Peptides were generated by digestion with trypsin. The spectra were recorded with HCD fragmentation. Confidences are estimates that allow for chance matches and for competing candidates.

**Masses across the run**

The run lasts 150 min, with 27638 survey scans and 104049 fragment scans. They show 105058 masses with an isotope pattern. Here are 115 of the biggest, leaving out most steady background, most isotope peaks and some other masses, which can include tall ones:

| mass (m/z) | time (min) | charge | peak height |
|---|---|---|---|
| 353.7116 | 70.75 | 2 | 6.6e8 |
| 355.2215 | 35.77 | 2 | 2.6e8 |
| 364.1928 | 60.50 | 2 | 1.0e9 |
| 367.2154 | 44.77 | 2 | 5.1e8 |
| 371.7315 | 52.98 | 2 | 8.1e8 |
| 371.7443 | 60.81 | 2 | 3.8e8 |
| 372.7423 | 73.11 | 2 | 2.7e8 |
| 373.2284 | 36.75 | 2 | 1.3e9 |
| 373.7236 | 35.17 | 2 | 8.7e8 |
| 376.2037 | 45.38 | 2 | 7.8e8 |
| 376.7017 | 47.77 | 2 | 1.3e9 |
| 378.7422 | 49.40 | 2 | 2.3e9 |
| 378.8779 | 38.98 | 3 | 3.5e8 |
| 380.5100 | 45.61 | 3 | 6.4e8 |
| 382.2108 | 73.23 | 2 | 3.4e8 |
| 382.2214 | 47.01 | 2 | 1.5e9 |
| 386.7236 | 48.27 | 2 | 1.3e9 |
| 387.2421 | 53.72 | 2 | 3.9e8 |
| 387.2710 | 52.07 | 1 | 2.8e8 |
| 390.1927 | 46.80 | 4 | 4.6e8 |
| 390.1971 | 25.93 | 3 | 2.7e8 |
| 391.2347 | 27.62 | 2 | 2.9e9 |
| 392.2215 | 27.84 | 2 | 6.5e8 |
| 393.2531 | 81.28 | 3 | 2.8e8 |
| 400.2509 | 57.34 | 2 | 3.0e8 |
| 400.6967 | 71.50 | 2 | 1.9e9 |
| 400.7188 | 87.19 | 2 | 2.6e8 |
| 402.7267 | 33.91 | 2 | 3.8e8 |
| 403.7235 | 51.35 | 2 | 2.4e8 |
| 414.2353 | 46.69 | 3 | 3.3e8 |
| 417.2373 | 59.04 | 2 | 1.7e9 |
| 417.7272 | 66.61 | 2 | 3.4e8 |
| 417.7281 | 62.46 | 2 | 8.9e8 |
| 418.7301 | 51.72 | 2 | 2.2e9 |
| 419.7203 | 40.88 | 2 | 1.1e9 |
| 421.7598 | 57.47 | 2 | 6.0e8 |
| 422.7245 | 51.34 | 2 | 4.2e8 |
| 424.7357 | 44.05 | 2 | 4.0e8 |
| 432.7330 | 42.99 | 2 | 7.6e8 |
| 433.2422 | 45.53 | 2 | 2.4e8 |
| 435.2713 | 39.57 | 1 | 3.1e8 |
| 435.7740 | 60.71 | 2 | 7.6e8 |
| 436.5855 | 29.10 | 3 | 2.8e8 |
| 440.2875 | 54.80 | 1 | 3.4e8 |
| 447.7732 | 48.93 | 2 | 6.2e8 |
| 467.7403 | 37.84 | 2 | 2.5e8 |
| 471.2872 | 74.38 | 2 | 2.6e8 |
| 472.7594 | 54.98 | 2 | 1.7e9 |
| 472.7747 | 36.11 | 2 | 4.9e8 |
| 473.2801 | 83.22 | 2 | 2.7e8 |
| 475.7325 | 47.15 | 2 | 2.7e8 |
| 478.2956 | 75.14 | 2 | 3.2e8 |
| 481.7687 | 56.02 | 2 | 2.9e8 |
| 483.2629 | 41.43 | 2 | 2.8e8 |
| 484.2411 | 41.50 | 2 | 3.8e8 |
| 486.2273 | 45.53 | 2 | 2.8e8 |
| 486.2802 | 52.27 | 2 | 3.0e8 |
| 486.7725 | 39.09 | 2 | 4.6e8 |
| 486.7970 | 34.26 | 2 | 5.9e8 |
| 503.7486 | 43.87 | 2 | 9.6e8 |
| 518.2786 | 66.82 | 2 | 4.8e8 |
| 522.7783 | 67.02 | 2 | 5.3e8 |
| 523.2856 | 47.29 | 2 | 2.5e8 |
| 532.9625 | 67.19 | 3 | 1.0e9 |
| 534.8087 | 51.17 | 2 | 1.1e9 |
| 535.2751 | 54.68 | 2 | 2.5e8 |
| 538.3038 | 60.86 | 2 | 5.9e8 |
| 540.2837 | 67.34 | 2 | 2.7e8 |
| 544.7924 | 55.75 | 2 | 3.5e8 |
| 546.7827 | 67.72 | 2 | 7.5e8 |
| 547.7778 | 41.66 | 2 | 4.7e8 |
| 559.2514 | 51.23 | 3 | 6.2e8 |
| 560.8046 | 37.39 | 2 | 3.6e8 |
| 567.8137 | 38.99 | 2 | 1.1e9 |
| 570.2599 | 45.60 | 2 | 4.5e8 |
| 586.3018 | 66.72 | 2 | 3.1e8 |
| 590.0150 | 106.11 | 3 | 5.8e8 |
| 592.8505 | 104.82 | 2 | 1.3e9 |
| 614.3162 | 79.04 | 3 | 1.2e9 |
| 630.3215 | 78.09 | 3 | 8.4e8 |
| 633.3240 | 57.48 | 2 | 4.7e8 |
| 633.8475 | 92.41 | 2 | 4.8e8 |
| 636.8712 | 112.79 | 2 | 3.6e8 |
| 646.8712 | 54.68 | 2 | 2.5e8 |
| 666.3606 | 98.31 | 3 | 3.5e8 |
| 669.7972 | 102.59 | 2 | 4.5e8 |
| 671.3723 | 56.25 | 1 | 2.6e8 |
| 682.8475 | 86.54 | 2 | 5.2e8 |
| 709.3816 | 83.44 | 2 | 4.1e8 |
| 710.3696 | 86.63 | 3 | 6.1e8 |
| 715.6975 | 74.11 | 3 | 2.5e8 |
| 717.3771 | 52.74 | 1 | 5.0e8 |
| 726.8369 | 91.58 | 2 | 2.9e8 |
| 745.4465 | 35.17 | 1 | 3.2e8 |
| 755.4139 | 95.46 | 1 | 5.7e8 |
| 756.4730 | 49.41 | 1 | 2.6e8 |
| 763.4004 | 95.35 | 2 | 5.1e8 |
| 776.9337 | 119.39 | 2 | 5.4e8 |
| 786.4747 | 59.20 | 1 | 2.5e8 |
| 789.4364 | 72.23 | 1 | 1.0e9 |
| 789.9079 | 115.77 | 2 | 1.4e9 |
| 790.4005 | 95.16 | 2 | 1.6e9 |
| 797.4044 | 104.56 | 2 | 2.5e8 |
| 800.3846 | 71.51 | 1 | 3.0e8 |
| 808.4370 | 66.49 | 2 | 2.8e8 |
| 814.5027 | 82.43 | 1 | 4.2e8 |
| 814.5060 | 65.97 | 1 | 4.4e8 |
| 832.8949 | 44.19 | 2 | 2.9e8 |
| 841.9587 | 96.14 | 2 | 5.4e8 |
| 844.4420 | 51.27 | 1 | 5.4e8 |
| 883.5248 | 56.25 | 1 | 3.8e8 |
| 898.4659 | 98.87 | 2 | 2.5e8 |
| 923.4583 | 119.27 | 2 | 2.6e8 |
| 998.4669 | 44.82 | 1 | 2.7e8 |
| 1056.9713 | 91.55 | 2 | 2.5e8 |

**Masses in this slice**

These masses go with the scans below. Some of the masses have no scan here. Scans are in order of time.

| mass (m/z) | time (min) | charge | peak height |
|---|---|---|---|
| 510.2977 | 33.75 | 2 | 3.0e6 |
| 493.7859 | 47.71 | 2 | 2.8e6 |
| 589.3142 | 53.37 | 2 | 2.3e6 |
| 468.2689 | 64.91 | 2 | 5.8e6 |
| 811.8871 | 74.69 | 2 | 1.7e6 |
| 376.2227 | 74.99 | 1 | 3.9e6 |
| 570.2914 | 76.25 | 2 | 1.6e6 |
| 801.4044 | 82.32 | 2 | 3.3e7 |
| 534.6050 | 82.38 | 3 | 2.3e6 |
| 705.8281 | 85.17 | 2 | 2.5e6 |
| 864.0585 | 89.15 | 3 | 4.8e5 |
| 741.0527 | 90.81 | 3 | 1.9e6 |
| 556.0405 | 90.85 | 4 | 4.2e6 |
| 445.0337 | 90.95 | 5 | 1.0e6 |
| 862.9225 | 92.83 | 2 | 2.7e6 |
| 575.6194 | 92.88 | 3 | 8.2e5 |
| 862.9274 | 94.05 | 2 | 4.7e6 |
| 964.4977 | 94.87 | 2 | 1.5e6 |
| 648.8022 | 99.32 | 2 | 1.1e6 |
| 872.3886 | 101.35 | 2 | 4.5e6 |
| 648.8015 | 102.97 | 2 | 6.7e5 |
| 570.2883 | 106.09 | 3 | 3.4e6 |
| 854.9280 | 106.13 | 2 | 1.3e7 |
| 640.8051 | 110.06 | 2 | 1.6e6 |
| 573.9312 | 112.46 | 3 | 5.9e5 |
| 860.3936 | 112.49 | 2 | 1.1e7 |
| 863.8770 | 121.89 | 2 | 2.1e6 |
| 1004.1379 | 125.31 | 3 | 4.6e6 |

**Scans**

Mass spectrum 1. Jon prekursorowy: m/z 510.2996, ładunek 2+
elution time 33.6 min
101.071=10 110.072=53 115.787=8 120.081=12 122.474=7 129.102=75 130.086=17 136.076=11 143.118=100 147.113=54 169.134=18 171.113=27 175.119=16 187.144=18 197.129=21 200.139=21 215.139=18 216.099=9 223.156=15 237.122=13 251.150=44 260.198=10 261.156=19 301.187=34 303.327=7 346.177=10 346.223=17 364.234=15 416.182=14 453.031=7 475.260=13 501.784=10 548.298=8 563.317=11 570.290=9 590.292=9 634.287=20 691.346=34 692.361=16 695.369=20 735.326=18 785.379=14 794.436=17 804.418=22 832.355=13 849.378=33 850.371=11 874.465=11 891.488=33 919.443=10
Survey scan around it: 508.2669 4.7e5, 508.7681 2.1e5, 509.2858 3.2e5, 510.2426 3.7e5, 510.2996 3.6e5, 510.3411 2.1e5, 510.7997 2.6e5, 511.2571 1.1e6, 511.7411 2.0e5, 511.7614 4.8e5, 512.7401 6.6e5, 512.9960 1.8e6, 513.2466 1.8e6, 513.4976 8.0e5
Explained peaks: 129.102 y1-H2O, 147.113 y1, 891.488 y8, 695.369 y6, 261.156 y2, 130.086 y1-NH3, 794.436 y7, 120.081 imm(F), 874.465 y8-NH3, 501.784 parent-NH3²⁺, 548.298 y5
Assignment: KPVFSTVNK - 95%

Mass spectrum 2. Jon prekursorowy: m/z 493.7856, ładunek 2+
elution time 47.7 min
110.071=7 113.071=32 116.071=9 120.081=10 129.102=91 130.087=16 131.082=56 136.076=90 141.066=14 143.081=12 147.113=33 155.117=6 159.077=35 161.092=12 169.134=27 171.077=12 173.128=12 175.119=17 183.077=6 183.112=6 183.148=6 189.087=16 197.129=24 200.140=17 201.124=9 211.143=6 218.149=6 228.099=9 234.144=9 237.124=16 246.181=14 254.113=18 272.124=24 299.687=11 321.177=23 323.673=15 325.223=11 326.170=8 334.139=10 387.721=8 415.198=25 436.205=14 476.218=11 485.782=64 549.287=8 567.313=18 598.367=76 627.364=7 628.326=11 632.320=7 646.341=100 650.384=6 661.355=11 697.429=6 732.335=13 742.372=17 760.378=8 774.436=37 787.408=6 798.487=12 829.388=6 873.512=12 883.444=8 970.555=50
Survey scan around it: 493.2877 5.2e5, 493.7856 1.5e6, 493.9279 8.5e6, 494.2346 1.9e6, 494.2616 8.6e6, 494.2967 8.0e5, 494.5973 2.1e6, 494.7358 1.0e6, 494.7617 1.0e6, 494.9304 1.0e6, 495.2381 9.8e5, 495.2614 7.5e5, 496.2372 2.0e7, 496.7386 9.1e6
Explained peaks: 598.367 y5, 272.124 b3-H2O, 567.313 b6-H2O, 175.119 y1, 189.087 b2, 171.077 b2-H2O, 161.092 a2, 798.487 y7, 299.687 y5²⁺, 697.429 y6
Assignment: STTVPVVQR - 98%

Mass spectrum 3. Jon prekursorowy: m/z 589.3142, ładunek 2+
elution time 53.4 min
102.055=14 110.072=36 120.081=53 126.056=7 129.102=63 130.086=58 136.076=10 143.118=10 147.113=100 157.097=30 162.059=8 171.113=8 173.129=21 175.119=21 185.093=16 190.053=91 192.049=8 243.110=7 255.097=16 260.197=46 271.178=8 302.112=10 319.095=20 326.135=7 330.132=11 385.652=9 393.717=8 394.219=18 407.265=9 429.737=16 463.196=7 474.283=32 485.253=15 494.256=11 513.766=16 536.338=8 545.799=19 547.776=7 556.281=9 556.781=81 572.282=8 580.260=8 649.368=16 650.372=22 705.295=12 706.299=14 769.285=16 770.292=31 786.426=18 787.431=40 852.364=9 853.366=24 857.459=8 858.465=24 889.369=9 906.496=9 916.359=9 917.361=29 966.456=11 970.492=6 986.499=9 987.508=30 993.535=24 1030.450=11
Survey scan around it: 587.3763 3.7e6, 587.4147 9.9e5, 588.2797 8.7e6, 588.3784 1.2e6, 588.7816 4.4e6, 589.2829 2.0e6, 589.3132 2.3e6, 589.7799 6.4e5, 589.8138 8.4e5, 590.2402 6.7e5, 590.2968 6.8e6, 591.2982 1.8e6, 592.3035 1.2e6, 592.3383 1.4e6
Explained peaks: 147.113 y1, 129.102 y1-H2O, 130.086 y1-NH3, 260.197 y2, 157.097 a2, 993.535 y8, 545.799 y9²⁺, 185.093 b2, 136.076 imm(Y), 906.496 y7, 536.338 y4
Assignment: SPSNQQYLLK - 99%

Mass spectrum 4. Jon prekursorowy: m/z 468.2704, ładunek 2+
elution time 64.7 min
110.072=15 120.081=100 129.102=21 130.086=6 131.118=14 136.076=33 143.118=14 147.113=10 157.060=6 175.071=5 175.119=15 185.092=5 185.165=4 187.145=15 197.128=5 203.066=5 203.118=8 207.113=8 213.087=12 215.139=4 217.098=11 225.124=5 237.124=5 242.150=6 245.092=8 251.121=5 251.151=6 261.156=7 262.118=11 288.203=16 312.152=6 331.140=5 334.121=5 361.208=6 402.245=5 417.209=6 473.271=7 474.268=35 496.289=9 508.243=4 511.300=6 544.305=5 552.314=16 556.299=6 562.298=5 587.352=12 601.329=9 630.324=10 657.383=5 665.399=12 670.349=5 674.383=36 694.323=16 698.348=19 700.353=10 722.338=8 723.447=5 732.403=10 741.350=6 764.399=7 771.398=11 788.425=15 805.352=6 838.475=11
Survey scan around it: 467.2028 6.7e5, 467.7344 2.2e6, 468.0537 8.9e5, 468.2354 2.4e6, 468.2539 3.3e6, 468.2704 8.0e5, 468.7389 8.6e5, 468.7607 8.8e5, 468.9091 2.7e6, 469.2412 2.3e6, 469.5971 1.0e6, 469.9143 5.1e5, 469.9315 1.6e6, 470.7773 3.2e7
Explained peaks: 129.102 y1-H2O, 110.072 imm(H), 213.087 b2, 838.475 y7, 147.113 y1, 261.156 y2, 511.300 y4, 130.086 y1-NH3, 312.152 b3, 657.383 b6-H2O, 562.298 b5, 185.092 a2, 723.447 y6
Assignment: PDVLHLNK - 90%

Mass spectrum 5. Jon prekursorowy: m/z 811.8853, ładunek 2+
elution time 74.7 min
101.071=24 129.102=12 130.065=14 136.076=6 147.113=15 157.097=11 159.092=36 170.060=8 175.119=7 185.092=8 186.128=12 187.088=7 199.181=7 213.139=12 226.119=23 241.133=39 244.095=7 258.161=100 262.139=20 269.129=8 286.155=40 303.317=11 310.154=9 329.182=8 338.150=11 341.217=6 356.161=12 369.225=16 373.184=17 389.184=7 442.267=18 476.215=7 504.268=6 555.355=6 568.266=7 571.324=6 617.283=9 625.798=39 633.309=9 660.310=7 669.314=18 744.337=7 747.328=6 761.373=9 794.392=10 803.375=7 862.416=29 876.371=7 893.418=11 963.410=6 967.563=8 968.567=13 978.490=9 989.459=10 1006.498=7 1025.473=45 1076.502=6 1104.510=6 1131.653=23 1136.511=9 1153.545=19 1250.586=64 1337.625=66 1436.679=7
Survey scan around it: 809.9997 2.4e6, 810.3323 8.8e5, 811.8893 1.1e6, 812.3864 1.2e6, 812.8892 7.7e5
Explained peaks: 258.161 a2, 1337.625 y11, 1250.586 y10, 1025.473 y8, 286.155 b2, 625.798 y10²⁺, 159.092 imm(W), 862.416 b7, 101.071 imm(Q), 226.119 int. PQ, 262.139 y2, 1153.545 y9, 669.314 y11²⁺, 373.184 b3, 147.113 y1, 129.102 y1-H2O, 157.097 int. SP-CO, 633.309 y5, 761.373 b6, 1136.511 y9-NH3, 617.283 y10-NH3²⁺, 185.092 int. SP, 476.215 int. SPQY, 389.184 int. PQY, 803.375 parent-NH3²⁺, 744.337 b6-NH3, 568.266 y9-H2O²⁺, 1436.679 y12, 660.310 y11-H2O²⁺, 747.328 int. PQYTQE, 504.268 y4, 136.076 imm(Y)
Assignment: WVSPQYTQEEIDK - 99%

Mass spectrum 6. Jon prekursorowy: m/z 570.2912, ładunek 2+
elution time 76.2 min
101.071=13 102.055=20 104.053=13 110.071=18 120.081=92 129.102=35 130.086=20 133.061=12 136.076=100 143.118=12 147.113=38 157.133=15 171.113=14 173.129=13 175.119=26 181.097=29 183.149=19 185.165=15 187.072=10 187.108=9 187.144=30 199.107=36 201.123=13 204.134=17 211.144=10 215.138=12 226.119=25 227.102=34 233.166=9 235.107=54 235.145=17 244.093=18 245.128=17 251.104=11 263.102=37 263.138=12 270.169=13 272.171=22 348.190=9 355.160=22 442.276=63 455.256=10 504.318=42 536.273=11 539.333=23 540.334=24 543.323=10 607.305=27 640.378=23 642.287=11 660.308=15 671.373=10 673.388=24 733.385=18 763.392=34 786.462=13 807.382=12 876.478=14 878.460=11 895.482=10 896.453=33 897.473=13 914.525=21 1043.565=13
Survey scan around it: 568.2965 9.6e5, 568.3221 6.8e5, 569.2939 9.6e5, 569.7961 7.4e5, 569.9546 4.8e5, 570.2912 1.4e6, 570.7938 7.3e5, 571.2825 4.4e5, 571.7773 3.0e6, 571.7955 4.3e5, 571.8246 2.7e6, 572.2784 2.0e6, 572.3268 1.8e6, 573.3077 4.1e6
Explained peaks: 136.076 imm(Y), 120.081 imm(F), 504.318 y4, 147.113 y1, 129.102 y1-H2O, 896.453 y7, 226.119 b3-H2O, 130.086 y1-NH3, 733.385 y6
Assignment: GSVYNDPFIK - 90%

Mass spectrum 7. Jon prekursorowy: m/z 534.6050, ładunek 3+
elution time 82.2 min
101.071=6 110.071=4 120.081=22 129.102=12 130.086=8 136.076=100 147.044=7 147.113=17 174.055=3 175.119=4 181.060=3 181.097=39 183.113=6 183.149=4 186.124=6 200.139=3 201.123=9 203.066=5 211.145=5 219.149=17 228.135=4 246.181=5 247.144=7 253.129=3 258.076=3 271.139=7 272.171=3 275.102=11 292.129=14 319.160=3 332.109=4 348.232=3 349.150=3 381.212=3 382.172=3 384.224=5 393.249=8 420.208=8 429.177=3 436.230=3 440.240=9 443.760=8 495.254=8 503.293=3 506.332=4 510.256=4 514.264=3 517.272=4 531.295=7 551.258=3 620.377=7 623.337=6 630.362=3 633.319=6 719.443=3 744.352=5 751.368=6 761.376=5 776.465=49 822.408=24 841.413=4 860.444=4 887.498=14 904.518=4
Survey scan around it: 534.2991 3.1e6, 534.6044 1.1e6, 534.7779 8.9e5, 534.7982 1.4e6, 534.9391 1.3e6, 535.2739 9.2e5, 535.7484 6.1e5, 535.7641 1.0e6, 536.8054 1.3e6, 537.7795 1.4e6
Explained peaks: 147.113 y1, 129.102 y1-H2O, 130.086 y1-NH3, 420.208 y4, 101.071 imm(Q), 633.319 y6, 761.376 y7, 744.352 y7-NH3, 203.066 b2, 860.444 y8, 332.109 b3, 319.160 y3
Assignment: SDEVTPLVQNVTGDK - 90%
Probable co-eluting peptide: FVASIDFNR/2 at m/z 534.78, with 175.119 y1, 247.144 b2, 436.230 y3, 551.258 y4, 751.368 y6, 822.408 y7

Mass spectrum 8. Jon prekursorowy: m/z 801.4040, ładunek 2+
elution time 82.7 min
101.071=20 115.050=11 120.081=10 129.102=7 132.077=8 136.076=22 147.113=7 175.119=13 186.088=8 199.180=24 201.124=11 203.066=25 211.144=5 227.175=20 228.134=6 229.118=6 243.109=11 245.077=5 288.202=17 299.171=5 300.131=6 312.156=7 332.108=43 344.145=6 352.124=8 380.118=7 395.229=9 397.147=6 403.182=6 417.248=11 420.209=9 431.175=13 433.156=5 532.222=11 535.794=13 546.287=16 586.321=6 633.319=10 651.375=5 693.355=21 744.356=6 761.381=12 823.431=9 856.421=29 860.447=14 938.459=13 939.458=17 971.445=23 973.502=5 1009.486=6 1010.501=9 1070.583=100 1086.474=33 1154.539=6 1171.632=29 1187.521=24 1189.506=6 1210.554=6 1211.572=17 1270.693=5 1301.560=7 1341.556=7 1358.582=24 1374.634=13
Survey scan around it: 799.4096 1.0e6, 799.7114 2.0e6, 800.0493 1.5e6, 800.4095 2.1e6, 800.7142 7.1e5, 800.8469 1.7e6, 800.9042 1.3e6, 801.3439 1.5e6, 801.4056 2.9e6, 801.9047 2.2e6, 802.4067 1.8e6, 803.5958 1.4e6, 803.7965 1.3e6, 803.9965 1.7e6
Same neutral mass as scan 7, at another charge and at about the same time. Shared peaks include scan 7's b2, b3, y1, y4, y6, y7 and y8.
Explained peaks: 1070.583 y10, 332.108 b3, 1171.632 y11, 203.066 b2, 101.071 imm(Q), 860.447 y8, 535.794 y10²⁺, 431.175 b4, 761.381 y7, 532.222 b5, 633.319 y6, 420.209 y4, 147.113 y1, 129.102 y1-H2O, 403.182 y4-NH3, 344.145 int. DEV, 744.356 y7-NH3, 586.321 y11²⁺, 1270.693 y12
Assignment: SDEVTPLVQNVTGDK - 99%

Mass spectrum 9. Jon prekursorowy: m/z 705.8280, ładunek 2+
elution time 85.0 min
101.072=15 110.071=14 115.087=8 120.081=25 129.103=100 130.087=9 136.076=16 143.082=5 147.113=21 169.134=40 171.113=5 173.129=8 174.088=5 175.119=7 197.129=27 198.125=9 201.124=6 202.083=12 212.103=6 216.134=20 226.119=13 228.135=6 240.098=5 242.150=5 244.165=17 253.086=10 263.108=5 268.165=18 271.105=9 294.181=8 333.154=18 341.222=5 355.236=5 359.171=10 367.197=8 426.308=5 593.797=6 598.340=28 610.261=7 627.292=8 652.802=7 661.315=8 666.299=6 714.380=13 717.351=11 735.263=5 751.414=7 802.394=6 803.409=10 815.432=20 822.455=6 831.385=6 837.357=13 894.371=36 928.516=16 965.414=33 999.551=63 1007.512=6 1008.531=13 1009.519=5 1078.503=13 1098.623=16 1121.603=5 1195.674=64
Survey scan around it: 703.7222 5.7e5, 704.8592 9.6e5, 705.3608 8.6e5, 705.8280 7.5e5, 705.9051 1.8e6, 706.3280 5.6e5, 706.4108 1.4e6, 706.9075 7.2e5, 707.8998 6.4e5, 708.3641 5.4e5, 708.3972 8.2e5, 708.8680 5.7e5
Explained peaks: 894.371 y7, 965.414 y8, 120.081 imm(F), 333.154 b3, 101.072 imm(Q), 837.357 y6, 1078.503 y9, 175.119 y1
Assignment: FGQLAGPFEEC(cam)R - 90%

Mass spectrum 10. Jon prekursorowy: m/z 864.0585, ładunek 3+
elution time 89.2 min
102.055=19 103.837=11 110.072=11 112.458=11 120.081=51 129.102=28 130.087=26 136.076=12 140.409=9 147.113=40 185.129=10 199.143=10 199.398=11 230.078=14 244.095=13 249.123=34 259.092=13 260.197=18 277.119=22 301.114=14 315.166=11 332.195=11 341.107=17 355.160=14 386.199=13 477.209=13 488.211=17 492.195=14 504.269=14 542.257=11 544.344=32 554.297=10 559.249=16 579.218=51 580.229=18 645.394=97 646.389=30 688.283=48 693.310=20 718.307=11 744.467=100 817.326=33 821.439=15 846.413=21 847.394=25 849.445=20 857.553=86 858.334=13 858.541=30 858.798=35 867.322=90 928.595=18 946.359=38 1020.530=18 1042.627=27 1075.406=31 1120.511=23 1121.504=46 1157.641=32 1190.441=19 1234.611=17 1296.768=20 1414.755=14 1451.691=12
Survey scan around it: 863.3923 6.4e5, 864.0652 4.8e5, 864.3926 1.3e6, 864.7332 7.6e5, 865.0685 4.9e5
Explained peaks: 744.467 y7, 645.394 y6, 867.322 b15²⁺, 857.553 y8, 688.283 b6, 147.113 y1, 946.359 b8, 858.798 b15-NH3²⁺, 817.326 b7, 544.344 y5, 1157.641 y11, 1075.406 b9, 129.102 y1-H2O, 1042.627 y10, 130.087 y1-NH3, 1190.441 b10, 102.055 imm(E), 928.595 y9, 260.197 y2, 488.211 b4, 559.249 b5, 301.114 int. DNA, 230.078 int. DN, 259.092 int. EE, 244.095 int. NE, 858.334 b15-H2O²⁺, 185.129 int. AL
Assignment: DRTDAEEEEDNEDNALVTGNILK - 99%

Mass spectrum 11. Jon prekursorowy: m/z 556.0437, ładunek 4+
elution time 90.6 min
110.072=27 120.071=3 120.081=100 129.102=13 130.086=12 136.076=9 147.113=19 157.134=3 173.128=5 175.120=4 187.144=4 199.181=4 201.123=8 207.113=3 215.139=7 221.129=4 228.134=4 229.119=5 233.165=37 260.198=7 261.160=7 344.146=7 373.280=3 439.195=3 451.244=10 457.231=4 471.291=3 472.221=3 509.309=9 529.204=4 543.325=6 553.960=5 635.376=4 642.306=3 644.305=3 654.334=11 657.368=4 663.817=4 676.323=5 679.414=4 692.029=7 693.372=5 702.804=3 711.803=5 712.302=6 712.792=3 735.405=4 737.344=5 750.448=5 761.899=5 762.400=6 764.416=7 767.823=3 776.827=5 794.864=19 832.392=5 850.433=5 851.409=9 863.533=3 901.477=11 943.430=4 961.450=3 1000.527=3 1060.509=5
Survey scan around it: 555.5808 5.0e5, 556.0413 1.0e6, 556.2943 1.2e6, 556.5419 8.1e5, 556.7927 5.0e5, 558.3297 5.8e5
Explained peaks: 120.081 imm(F), 233.165 a2, 110.072 imm(H), 147.113 y1, 129.102 y1-H2O, 130.086 y1-NH3, 654.334 y18³⁺, 901.477 y7, 451.244 y7²⁺, 201.123 int. SI, 764.416 y6, 692.029 y19³⁺, 261.160 b2, 260.198 y2, 762.400 y14²⁺ isotope, 229.119 int. LD, 693.372 y13²⁺, 553.960 y15³⁺, 761.899 y14²⁺, 173.128 int. SI-CO, 529.204 int. HEFD, 635.376 y5, 187.144 y3²⁺, 439.195 int. DSVH, 1000.527 y8, 373.280 y3
Assignment: FLDSVHHAGGSIVHEFDIIK - 99%

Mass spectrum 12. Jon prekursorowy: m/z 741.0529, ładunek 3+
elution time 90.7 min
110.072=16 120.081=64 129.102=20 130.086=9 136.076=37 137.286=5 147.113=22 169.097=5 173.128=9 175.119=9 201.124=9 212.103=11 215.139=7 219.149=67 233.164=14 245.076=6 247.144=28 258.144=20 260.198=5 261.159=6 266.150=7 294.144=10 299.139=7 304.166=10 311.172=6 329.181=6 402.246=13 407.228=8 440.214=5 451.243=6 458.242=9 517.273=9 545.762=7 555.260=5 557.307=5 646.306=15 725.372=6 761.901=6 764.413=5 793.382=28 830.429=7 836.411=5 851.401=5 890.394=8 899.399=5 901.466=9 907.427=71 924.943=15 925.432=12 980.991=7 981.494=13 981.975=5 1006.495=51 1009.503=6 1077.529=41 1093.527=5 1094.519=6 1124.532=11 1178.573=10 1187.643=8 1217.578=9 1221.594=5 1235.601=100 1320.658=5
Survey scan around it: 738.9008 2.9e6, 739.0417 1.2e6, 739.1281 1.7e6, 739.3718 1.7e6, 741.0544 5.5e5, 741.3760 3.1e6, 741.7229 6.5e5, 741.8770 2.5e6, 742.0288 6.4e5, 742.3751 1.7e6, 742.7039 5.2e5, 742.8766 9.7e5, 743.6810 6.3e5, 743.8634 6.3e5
Same neutral mass as scan 11, at another charge and at about the same time. Recurring here: scan 11's b2, y1, y2, y6, y7, y7²⁺ and y14²⁺.
Explained peaks: 907.427 b8, 120.081 imm(F), 147.113 y1, 258.144 int. GSI, 129.102 y1-H2O, 110.072 imm(H), 924.943 b17²⁺, 233.164 a2, 981.494 b18²⁺, 130.086 y1-NH3, 901.466 y7, 545.762 b11-H2O²⁺, 830.429 y15²⁺, 980.991 y18²⁺, 451.243 y7²⁺, 761.901 y14²⁺, 261.159 b2, 260.198 y2, 1221.594 b12, 836.411 b7, 1320.658 b13, 764.413 y6
Assignment: FLDSVHHAGGSIVHEFDIIK - 99%

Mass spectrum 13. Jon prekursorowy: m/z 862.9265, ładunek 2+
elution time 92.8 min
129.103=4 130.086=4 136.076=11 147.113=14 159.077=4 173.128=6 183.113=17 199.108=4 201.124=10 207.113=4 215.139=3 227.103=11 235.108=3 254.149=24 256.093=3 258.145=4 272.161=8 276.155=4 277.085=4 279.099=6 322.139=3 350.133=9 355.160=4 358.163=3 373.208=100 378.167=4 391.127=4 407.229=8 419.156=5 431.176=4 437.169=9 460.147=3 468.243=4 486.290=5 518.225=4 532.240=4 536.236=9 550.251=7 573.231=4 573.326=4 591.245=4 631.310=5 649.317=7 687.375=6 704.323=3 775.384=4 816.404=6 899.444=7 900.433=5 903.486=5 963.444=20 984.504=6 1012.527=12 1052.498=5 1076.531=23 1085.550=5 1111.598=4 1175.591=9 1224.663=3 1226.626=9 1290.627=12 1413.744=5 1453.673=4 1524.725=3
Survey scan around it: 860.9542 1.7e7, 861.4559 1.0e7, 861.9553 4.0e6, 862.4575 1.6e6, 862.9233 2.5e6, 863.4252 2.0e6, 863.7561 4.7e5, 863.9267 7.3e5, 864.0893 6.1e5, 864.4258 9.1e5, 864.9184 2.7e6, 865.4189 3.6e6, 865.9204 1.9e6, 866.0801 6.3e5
Explained peaks: 373.208 y3, 254.149 b3-H2O, 1076.531 y9, 963.444 y8, 183.113 b2-H2O, 147.113 y1, 1290.627 y11, 1012.527 y9-CH4SO, 227.103 int. PE, 136.076 imm(Y), 201.124 b2, 350.133 int. AYD, 437.169 int. SAYD, 1175.591 y10, 1226.626 y11-CH4SO, 272.161 b3, 899.444 y8-CH4SO, 649.317 b6, 550.251 b5, 279.099 int. YD, 173.128 a2, 816.404 y7, 486.290 y4, 631.310 b6-H2O, 276.155 y2, 129.103 y1-H2O, 130.086 y1-NH3, 378.167 int. YDV, 207.113 int. AY-CO, 391.127 int. M(ox)EN, 258.145 y2-H2O, 277.085 int. M(ox)E, 1111.598 y10-CH4SO, 199.108 int. PE-CO, 532.240 b5-H2O, 159.077 int. SA, 573.326 y5, 322.139 int. SAY, 1524.725 y13, 235.108 int. AY
Assignment: ISAYDVIM(ox)ENSIPEK - 99%

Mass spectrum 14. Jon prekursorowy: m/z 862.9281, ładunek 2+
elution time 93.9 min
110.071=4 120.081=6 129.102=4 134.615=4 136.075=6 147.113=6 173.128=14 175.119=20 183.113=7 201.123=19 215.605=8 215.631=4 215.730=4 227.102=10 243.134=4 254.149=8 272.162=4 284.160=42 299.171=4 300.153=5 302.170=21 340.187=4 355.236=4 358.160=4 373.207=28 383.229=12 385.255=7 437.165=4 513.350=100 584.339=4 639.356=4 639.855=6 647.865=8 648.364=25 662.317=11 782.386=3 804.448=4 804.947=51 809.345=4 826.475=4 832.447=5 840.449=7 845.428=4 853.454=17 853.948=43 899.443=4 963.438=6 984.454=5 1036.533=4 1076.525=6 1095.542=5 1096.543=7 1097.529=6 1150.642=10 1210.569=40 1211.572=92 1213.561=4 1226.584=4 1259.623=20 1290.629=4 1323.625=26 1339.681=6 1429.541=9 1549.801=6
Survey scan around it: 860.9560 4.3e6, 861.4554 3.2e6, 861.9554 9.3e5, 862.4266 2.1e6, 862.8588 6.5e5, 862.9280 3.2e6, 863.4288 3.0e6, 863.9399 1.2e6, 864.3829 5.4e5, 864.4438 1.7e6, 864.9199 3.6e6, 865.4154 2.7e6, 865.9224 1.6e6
Same precursor as scan 13. Shared peaks include scan 13's b2, b3, y1, y3, y8, y9 and y11.
Explained peaks: 373.207 y3, 201.123 b2, 173.128 a2, 254.149 b3-H2O, 183.113 b2-H2O, 136.075 imm(Y), 1076.525 y9, 147.113 y1, 963.438 y8, 1290.629 y11, 899.443 y8-CH4SO, 129.102 y1-H2O, 272.162 b3
Assignment: ISAYDVIM(ox)ENSIPEK - 85%; alternatively anything else - 15%

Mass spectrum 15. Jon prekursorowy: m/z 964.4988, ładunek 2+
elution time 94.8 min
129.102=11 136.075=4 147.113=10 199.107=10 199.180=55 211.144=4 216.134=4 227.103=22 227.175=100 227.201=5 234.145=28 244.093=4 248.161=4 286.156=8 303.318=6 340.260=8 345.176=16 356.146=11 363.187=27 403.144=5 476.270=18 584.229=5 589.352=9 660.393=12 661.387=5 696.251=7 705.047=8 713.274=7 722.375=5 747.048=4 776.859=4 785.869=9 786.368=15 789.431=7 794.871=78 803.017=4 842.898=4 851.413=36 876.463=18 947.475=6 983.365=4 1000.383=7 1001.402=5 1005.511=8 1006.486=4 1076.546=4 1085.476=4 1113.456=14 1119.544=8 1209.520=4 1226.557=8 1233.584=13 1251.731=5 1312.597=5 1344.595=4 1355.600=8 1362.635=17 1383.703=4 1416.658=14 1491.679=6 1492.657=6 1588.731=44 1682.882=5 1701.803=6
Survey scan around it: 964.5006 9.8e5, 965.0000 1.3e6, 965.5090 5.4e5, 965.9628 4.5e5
Explained peaks: 227.175 b2, 794.871 y14²⁺, 199.180 a2, 1588.731 y14, 851.413 y15²⁺, 234.145 y2, 363.187 y3, 227.103 int. PE, 476.270 y4, 876.463 y8, 1362.635 y12, 345.176 y3-H2O, 786.368 y14-NH3²⁺, 1233.584 y11, 660.393 y6, 356.146 int. PEE, 129.102 y1-H2O, 199.107 int. PE-CO, 147.113 y1, 785.869 y14-H2O²⁺, 589.352 y5, 1119.544 y10, 340.260 b3, 1005.511 y9, 713.274 int. PEENNE, 789.431 y7, 1491.679 y13, 1701.803 y15, 584.229 int. PEENN, 842.898 y15-NH3²⁺, 211.144 int. LP, 216.134 y2-H2O, 244.093 int. EN
Assignment: LILPEENNESEALIESK - 99%

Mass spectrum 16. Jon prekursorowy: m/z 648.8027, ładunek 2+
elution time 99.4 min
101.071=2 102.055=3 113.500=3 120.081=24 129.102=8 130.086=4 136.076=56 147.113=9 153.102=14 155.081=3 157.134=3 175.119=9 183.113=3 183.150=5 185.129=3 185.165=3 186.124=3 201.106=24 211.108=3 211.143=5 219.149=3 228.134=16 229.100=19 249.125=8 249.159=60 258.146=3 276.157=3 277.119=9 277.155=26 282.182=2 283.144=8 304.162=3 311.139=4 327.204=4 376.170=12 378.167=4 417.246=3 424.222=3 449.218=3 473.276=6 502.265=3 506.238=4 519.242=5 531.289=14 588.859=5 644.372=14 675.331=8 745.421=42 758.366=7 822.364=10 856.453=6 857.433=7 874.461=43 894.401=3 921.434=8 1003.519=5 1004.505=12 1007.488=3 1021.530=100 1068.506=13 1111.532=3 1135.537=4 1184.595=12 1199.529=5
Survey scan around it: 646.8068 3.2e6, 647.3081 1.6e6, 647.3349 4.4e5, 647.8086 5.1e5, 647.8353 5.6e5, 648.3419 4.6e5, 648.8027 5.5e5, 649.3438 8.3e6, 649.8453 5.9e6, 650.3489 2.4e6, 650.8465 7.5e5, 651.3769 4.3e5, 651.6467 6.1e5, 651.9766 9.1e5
Explained peaks: 201.106 a2, 120.081 imm(F), 229.100 b2, 1068.506 y9, 376.170 b3, 1004.505 y9-CH4SO, 822.364 y7, 147.113 y1, 921.434 y8, 129.102 y1-H2O, 675.331 y6, 758.366 y7-CH4SO, 857.433 y8-CH4SO, 519.242 y4, 1199.529 y10, 130.086 y1-NH3, 276.157 y2, 258.146 y2-H2O, 102.055 imm(E)
Assignment: PMFVM(ox)GVNEEK - 99%

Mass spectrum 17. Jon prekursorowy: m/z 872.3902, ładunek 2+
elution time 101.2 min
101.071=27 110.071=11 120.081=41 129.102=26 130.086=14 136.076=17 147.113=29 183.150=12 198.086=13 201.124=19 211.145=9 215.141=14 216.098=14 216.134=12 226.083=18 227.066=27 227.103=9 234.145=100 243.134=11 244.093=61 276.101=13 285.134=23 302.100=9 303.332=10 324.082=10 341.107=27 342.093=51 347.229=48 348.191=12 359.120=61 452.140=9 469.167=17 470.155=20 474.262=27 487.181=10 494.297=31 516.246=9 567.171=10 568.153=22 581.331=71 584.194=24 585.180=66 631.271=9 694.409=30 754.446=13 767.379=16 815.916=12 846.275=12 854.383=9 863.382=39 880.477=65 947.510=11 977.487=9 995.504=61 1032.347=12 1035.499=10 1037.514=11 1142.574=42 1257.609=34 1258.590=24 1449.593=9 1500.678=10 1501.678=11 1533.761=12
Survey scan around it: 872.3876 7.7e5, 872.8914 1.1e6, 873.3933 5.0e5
Explained peaks: 234.145 y2, 581.331 y5, 585.180 b5-NH3, 880.477 y8, 995.504 y9, 359.120 b3, 244.093 b2, 342.093 b3-NH3, 347.229 y3, 1142.574 y10, 120.081 imm(F), 863.382 parent-H2O²⁺, 1257.609 y11, 494.297 y4, 694.409 y6, 147.113 y1, 227.066 b2-NH3, 101.071 a1, 341.107 b3-H2O, 129.102 y1-H2O, 584.194 b5-H2O, 470.155 b4-NH3, 201.124 int. IS, 226.083 b2-H2O, 469.167 b4-H2O, 130.086 y1-NH3, 216.098 a2, 215.141 int. EI-CO, 1032.347 b9-H2O, 216.134 y2-H2O, 348.191 int. ISF, 243.134 int. EI, 1501.678 y13 isotope, 487.181 b4, 1500.678 y13, 302.100 int. DGE, 977.487 y9-H2O
Assignment: QDDQDFDGEISFISK - 99%

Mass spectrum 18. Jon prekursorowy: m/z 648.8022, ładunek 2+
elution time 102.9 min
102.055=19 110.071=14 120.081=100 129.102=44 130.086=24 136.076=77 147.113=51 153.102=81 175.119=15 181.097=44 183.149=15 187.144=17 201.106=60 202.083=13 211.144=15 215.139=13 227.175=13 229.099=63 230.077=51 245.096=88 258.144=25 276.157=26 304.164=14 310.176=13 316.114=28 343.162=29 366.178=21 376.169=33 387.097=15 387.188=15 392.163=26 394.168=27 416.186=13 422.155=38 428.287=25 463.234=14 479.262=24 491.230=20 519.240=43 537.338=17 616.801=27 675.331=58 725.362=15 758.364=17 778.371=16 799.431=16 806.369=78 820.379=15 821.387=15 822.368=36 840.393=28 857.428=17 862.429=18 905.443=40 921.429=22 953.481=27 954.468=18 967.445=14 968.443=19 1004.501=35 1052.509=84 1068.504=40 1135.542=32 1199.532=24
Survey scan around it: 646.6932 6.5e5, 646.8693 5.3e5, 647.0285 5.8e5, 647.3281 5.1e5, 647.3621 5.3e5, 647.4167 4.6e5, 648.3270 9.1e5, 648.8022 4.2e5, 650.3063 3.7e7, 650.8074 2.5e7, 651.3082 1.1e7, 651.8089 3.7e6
Same precursor as scan 16, but 4 min later. A modification may sit on another residue here, which would move the fragments between the two sites. The peaks in common include that scan's y1, y2, y4, y6 and y10.
Explained peaks: 120.081 imm(F), 245.096 b2, 1052.509 y9, 806.369 y7, 675.331 y6, 147.113 y1, 181.097 b2-CH4SO, 129.102 y1-H2O, 519.240 y4, 905.443 y8, 1135.542 y10-CH4SO, 343.162 int. VNE, 616.801 parent-CH4SO²⁺, 392.163 b3, 276.157 y2, 258.144 y2-H2O, 1199.532 y10, 130.086 y1-NH3, 491.230 b4, 102.055 imm(E), 778.371 b7, 387.188 y3-H2O, 463.234 a4
Assignment: PM(ox)FVMGVNEEK - 95%

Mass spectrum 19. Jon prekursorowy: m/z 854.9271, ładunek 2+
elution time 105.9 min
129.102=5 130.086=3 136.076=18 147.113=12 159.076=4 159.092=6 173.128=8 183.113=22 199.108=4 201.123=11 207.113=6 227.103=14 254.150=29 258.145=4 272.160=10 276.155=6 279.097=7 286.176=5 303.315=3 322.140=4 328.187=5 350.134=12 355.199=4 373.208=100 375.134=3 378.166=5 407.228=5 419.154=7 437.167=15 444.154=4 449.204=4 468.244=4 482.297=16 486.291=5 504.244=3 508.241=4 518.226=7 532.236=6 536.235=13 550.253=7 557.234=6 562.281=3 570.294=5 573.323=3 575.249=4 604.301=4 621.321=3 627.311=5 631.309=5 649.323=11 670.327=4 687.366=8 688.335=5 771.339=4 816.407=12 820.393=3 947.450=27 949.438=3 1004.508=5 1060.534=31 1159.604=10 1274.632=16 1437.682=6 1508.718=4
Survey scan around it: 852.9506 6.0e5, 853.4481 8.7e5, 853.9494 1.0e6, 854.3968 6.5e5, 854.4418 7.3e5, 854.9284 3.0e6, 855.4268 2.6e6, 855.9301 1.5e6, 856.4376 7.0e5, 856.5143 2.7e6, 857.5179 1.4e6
Against scan 13, this peptide measures about 16.00 Da lighter. The peaks in common include that scan's b5, b6, y1, y2, y3, y4, y5 and y7. Moved by the same mass: scan 13's y8 to 947.450, y9 to 1060.534, y10 to 1159.604, y11 to 1274.632, y13 to 1508.718.
Explained peaks: 373.208 y3, 1060.534 y9, 254.150 b3-H2O, 947.450 y8, 183.113 b2-H2O, 136.076 imm(Y), 1274.632 y11, 437.167 int. SAYD, 227.103 int. PE, 350.134 int. AYD, 147.113 y1, 816.407 y7, 201.123 b2, 649.323 b6, 1159.604 y10, 272.160 b3, 687.366 y6, 173.128 a2, 279.097 int. YD, 550.253 b5, 1437.682 y12, 532.236 b5-H2O, 276.155 y2, 631.309 b6-H2O, 129.102 y1-H2O, 328.187 int. DVI, 486.291 y4, 378.166 int. YDV, 322.140 int. SAY, 355.199 y3-H2O, 1508.718 y13, 258.145 y2-H2O, 159.076 int. SA, 449.204 int. AYDV, 199.108 int. PE-CO, 130.086 y1-NH3, 621.321 a6, 375.134 int. MEN, 573.323 y5
Assignment: ISAYDVIMENSIPEK - 99%

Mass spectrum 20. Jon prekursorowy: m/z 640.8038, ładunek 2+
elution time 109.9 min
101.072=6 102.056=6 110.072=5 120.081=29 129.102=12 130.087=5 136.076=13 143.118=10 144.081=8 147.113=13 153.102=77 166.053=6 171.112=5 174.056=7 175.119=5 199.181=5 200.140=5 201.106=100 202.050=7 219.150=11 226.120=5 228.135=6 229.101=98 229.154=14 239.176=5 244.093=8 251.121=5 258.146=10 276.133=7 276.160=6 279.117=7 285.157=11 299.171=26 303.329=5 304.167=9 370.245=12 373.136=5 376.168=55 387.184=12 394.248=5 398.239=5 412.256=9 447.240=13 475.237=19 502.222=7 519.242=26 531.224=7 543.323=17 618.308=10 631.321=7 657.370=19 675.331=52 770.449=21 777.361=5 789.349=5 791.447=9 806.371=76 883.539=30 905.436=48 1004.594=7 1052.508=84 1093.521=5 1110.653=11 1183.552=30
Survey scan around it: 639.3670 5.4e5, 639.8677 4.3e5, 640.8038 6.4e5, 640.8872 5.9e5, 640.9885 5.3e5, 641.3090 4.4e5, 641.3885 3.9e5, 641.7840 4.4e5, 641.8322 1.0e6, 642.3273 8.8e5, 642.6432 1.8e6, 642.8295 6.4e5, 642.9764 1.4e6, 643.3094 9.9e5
Relative to scan 18, the neutral mass is about 16.00 Da lighter. The peaks in common include that scan's y1, y4, y6, y7, y8 and y9. Shifted by that mass: that scan's b2 to 229.101, b3 to 376.168, b4 to 475.237, y10 to 1183.552.
Explained peaks: 201.106 a2, 229.101 b2, 1052.508 y9, 806.371 y7, 376.168 b3, 675.331 y6, 905.436 y8, 1183.552 y10, 120.081 imm(F), 519.242 y4, 475.237 b4, 447.240 a4, 147.113 y1, 129.102 y1-H2O, 387.184 y3-H2O, 258.146 y2-H2O, 618.308 y5, 244.093 int. NE, 279.117 int. MF, 102.056 imm(E), 251.121 int. MF-CO, 130.087 y1-NH3, 373.136 int. NEE, 789.349 y7-NH3
Assignment: PMFVMGVNEEK - 99%

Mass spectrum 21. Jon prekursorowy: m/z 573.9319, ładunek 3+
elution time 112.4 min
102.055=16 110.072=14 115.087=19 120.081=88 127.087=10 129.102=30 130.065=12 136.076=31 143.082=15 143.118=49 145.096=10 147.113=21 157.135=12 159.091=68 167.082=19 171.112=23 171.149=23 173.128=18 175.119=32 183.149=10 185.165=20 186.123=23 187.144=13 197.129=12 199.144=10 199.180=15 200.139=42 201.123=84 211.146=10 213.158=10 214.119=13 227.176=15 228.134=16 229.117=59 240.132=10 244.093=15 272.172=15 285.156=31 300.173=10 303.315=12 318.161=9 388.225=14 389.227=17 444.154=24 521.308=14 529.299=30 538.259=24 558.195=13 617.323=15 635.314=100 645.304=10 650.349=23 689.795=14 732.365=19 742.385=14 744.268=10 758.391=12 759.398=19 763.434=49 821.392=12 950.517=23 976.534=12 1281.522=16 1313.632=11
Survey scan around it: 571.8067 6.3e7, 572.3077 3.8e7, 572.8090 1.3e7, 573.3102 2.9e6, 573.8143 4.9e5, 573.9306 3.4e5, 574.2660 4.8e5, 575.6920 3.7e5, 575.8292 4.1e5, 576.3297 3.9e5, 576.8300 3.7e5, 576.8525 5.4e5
Explained peaks: 635.314 y5, 120.081 imm(F), 201.123 a2, 159.091 imm(W), 229.117 b2, 175.119 y1, 444.154 int. PGC(cam)E, 538.259 y4, 1281.522 y10, 102.055 imm(E), 689.795 y11²⁺, 558.195 int. PGC(cam)EN, 821.392 y6, 318.161 y5²⁺
Assignment: DIIPGC(cam)ENWPSFER - 99%

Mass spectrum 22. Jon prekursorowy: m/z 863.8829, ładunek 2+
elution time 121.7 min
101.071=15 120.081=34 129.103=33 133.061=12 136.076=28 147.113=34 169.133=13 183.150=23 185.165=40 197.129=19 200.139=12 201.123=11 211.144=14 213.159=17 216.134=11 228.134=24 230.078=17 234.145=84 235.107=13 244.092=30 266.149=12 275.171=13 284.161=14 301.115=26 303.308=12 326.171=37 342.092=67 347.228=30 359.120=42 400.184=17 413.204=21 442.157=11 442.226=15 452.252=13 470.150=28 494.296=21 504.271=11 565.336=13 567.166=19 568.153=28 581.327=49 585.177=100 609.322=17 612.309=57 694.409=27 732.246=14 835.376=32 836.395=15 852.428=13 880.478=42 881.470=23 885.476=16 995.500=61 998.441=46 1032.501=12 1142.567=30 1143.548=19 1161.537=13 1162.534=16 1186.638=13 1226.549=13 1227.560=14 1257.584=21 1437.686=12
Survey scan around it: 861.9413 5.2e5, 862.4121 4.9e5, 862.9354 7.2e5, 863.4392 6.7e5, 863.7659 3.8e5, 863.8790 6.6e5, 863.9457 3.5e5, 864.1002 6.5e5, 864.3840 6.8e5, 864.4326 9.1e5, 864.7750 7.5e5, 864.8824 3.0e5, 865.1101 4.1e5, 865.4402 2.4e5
Against scan 17, the neutral mass is about 17.01 Da lighter. Recurring here: scan 17's y3, y4, y5, y6, y8, y9, y10 and y11.
Explained peaks: 585.177 b5, 234.145 y2, 342.092 b3, 995.500 y9, 581.327 y5, 880.478 y8, 359.120 int. DDQ, 120.081 imm(F), 147.113 y1, 129.103 y1-H2O, 347.228 y3, 244.092 int. DQ, 1142.567 y10, 470.150 b4, 568.153 b5-NH3, 694.409 y6, 1257.584 y11, 494.296 y4, 567.166 b5-H2O, 101.071 imm(Q), 732.246 b6, 235.107 int. SF, 442.157 a4, 216.134 y2-H2O, 201.123 int. IS
Assignment: (pyro)-QDDQDFDGEISFISK - 90%

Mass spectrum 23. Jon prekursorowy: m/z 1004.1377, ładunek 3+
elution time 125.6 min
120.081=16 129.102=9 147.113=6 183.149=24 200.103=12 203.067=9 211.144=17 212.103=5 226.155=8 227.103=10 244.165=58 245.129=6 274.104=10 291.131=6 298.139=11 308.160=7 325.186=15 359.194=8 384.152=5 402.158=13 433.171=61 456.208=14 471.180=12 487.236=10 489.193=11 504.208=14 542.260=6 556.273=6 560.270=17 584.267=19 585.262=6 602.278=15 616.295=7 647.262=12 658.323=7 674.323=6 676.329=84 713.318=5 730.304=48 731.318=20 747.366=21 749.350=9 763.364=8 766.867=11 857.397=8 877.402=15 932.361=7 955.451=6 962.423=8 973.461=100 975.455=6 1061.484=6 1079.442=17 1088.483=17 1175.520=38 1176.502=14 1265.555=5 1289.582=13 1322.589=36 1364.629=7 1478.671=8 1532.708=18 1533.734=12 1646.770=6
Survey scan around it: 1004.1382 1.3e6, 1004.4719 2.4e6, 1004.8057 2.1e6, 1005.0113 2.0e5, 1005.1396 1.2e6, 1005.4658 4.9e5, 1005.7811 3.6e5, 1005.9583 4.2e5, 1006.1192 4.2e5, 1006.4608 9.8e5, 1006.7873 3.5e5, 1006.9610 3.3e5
Explained peaks: 973.461 y9, 676.329 y6, 433.171 int. PGYD, 244.165 y2, 1175.520 y11, 1322.589 y12, 183.149 int. PI-CO, 747.366 y7, 584.267 b6-H2O, 1532.708 y14, 211.144 int. PI, 560.270 int. PIFSD, 1088.483 y10, 120.081 imm(F), 325.186 int. NPI, 602.278 b6, 402.158 b4, 471.180 b5-H2O, 200.103 int. AQ, 489.193 b5, 298.139 int. PEA, 766.867 y14²⁺, 487.236 y9²⁺, 227.103 int. PE, 274.104 b3, 749.350 b7, 203.067 b2, 129.102 y1-H2O, 359.194 y3, 962.423 b10-H2O, 1478.671 b15, 226.155 y2-H2O, 1364.629 b14, 658.323 y6-H2O, 147.113 y1, 955.451 y9-H2O, 1061.484 b11-H2O, 1646.770 y15, 1265.555 b13, 212.103 int. NP, 384.152 b4-H2O
Assignment: SDAQSIFSSGVEGVNPIFSDPEAPGYDPK - 99%

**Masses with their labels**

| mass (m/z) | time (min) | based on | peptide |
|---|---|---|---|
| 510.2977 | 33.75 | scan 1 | KPVFSTVNK |
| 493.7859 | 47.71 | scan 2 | STTVPVVQR |
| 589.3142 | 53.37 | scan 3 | SPSNQQYLLK |
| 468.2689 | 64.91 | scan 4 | PDVLHLNK |
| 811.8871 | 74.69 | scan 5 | WVSPQYTQEEIDK |
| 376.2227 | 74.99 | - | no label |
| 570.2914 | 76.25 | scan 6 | GSVYNDPFIK |
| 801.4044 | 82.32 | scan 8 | SDEVTPLVQNVTGDK |
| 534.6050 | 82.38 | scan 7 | SDEVTPLVQNVTGDK |
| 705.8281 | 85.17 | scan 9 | FGQLAGPFEEC(cam)R |
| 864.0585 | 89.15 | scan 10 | DRTDAEEEEDNEDNALVTGNILK |
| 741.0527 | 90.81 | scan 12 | FLDSVHHAGGSIVHEFDIIK |
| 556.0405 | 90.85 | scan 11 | FLDSVHHAGGSIVHEFDIIK |
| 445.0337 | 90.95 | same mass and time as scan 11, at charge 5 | FLDSVHHAGGSIVHEFDIIK |
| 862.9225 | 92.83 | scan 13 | ISAYDVIM(ox)ENSIPEK |
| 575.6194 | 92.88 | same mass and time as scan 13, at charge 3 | ISAYDVIM(ox)ENSIPEK |
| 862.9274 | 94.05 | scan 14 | ISAYDVIM(ox)ENSIPEK |
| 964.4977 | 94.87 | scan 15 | LILPEENNESEALIESK |
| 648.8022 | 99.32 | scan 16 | PMFVM(ox)GVNEEK |
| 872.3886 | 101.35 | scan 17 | QDDQDFDGEISFISK |
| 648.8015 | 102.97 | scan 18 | PM(ox)FVMGVNEEK |
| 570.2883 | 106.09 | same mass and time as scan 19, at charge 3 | ISAYDVIMENSIPEK |
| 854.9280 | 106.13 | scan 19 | ISAYDVIMENSIPEK |
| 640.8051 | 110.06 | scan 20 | PMFVMGVNEEK |
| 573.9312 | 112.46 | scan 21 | DIIPGC(cam)ENWPSFER |
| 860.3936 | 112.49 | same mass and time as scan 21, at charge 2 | DIIPGC(cam)ENWPSFER |
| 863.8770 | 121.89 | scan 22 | (pyro)-QDDQDFDGEISFISK |
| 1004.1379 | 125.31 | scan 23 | SDAQSIFSSGVEGVNPIFSDPEAPGYDPK |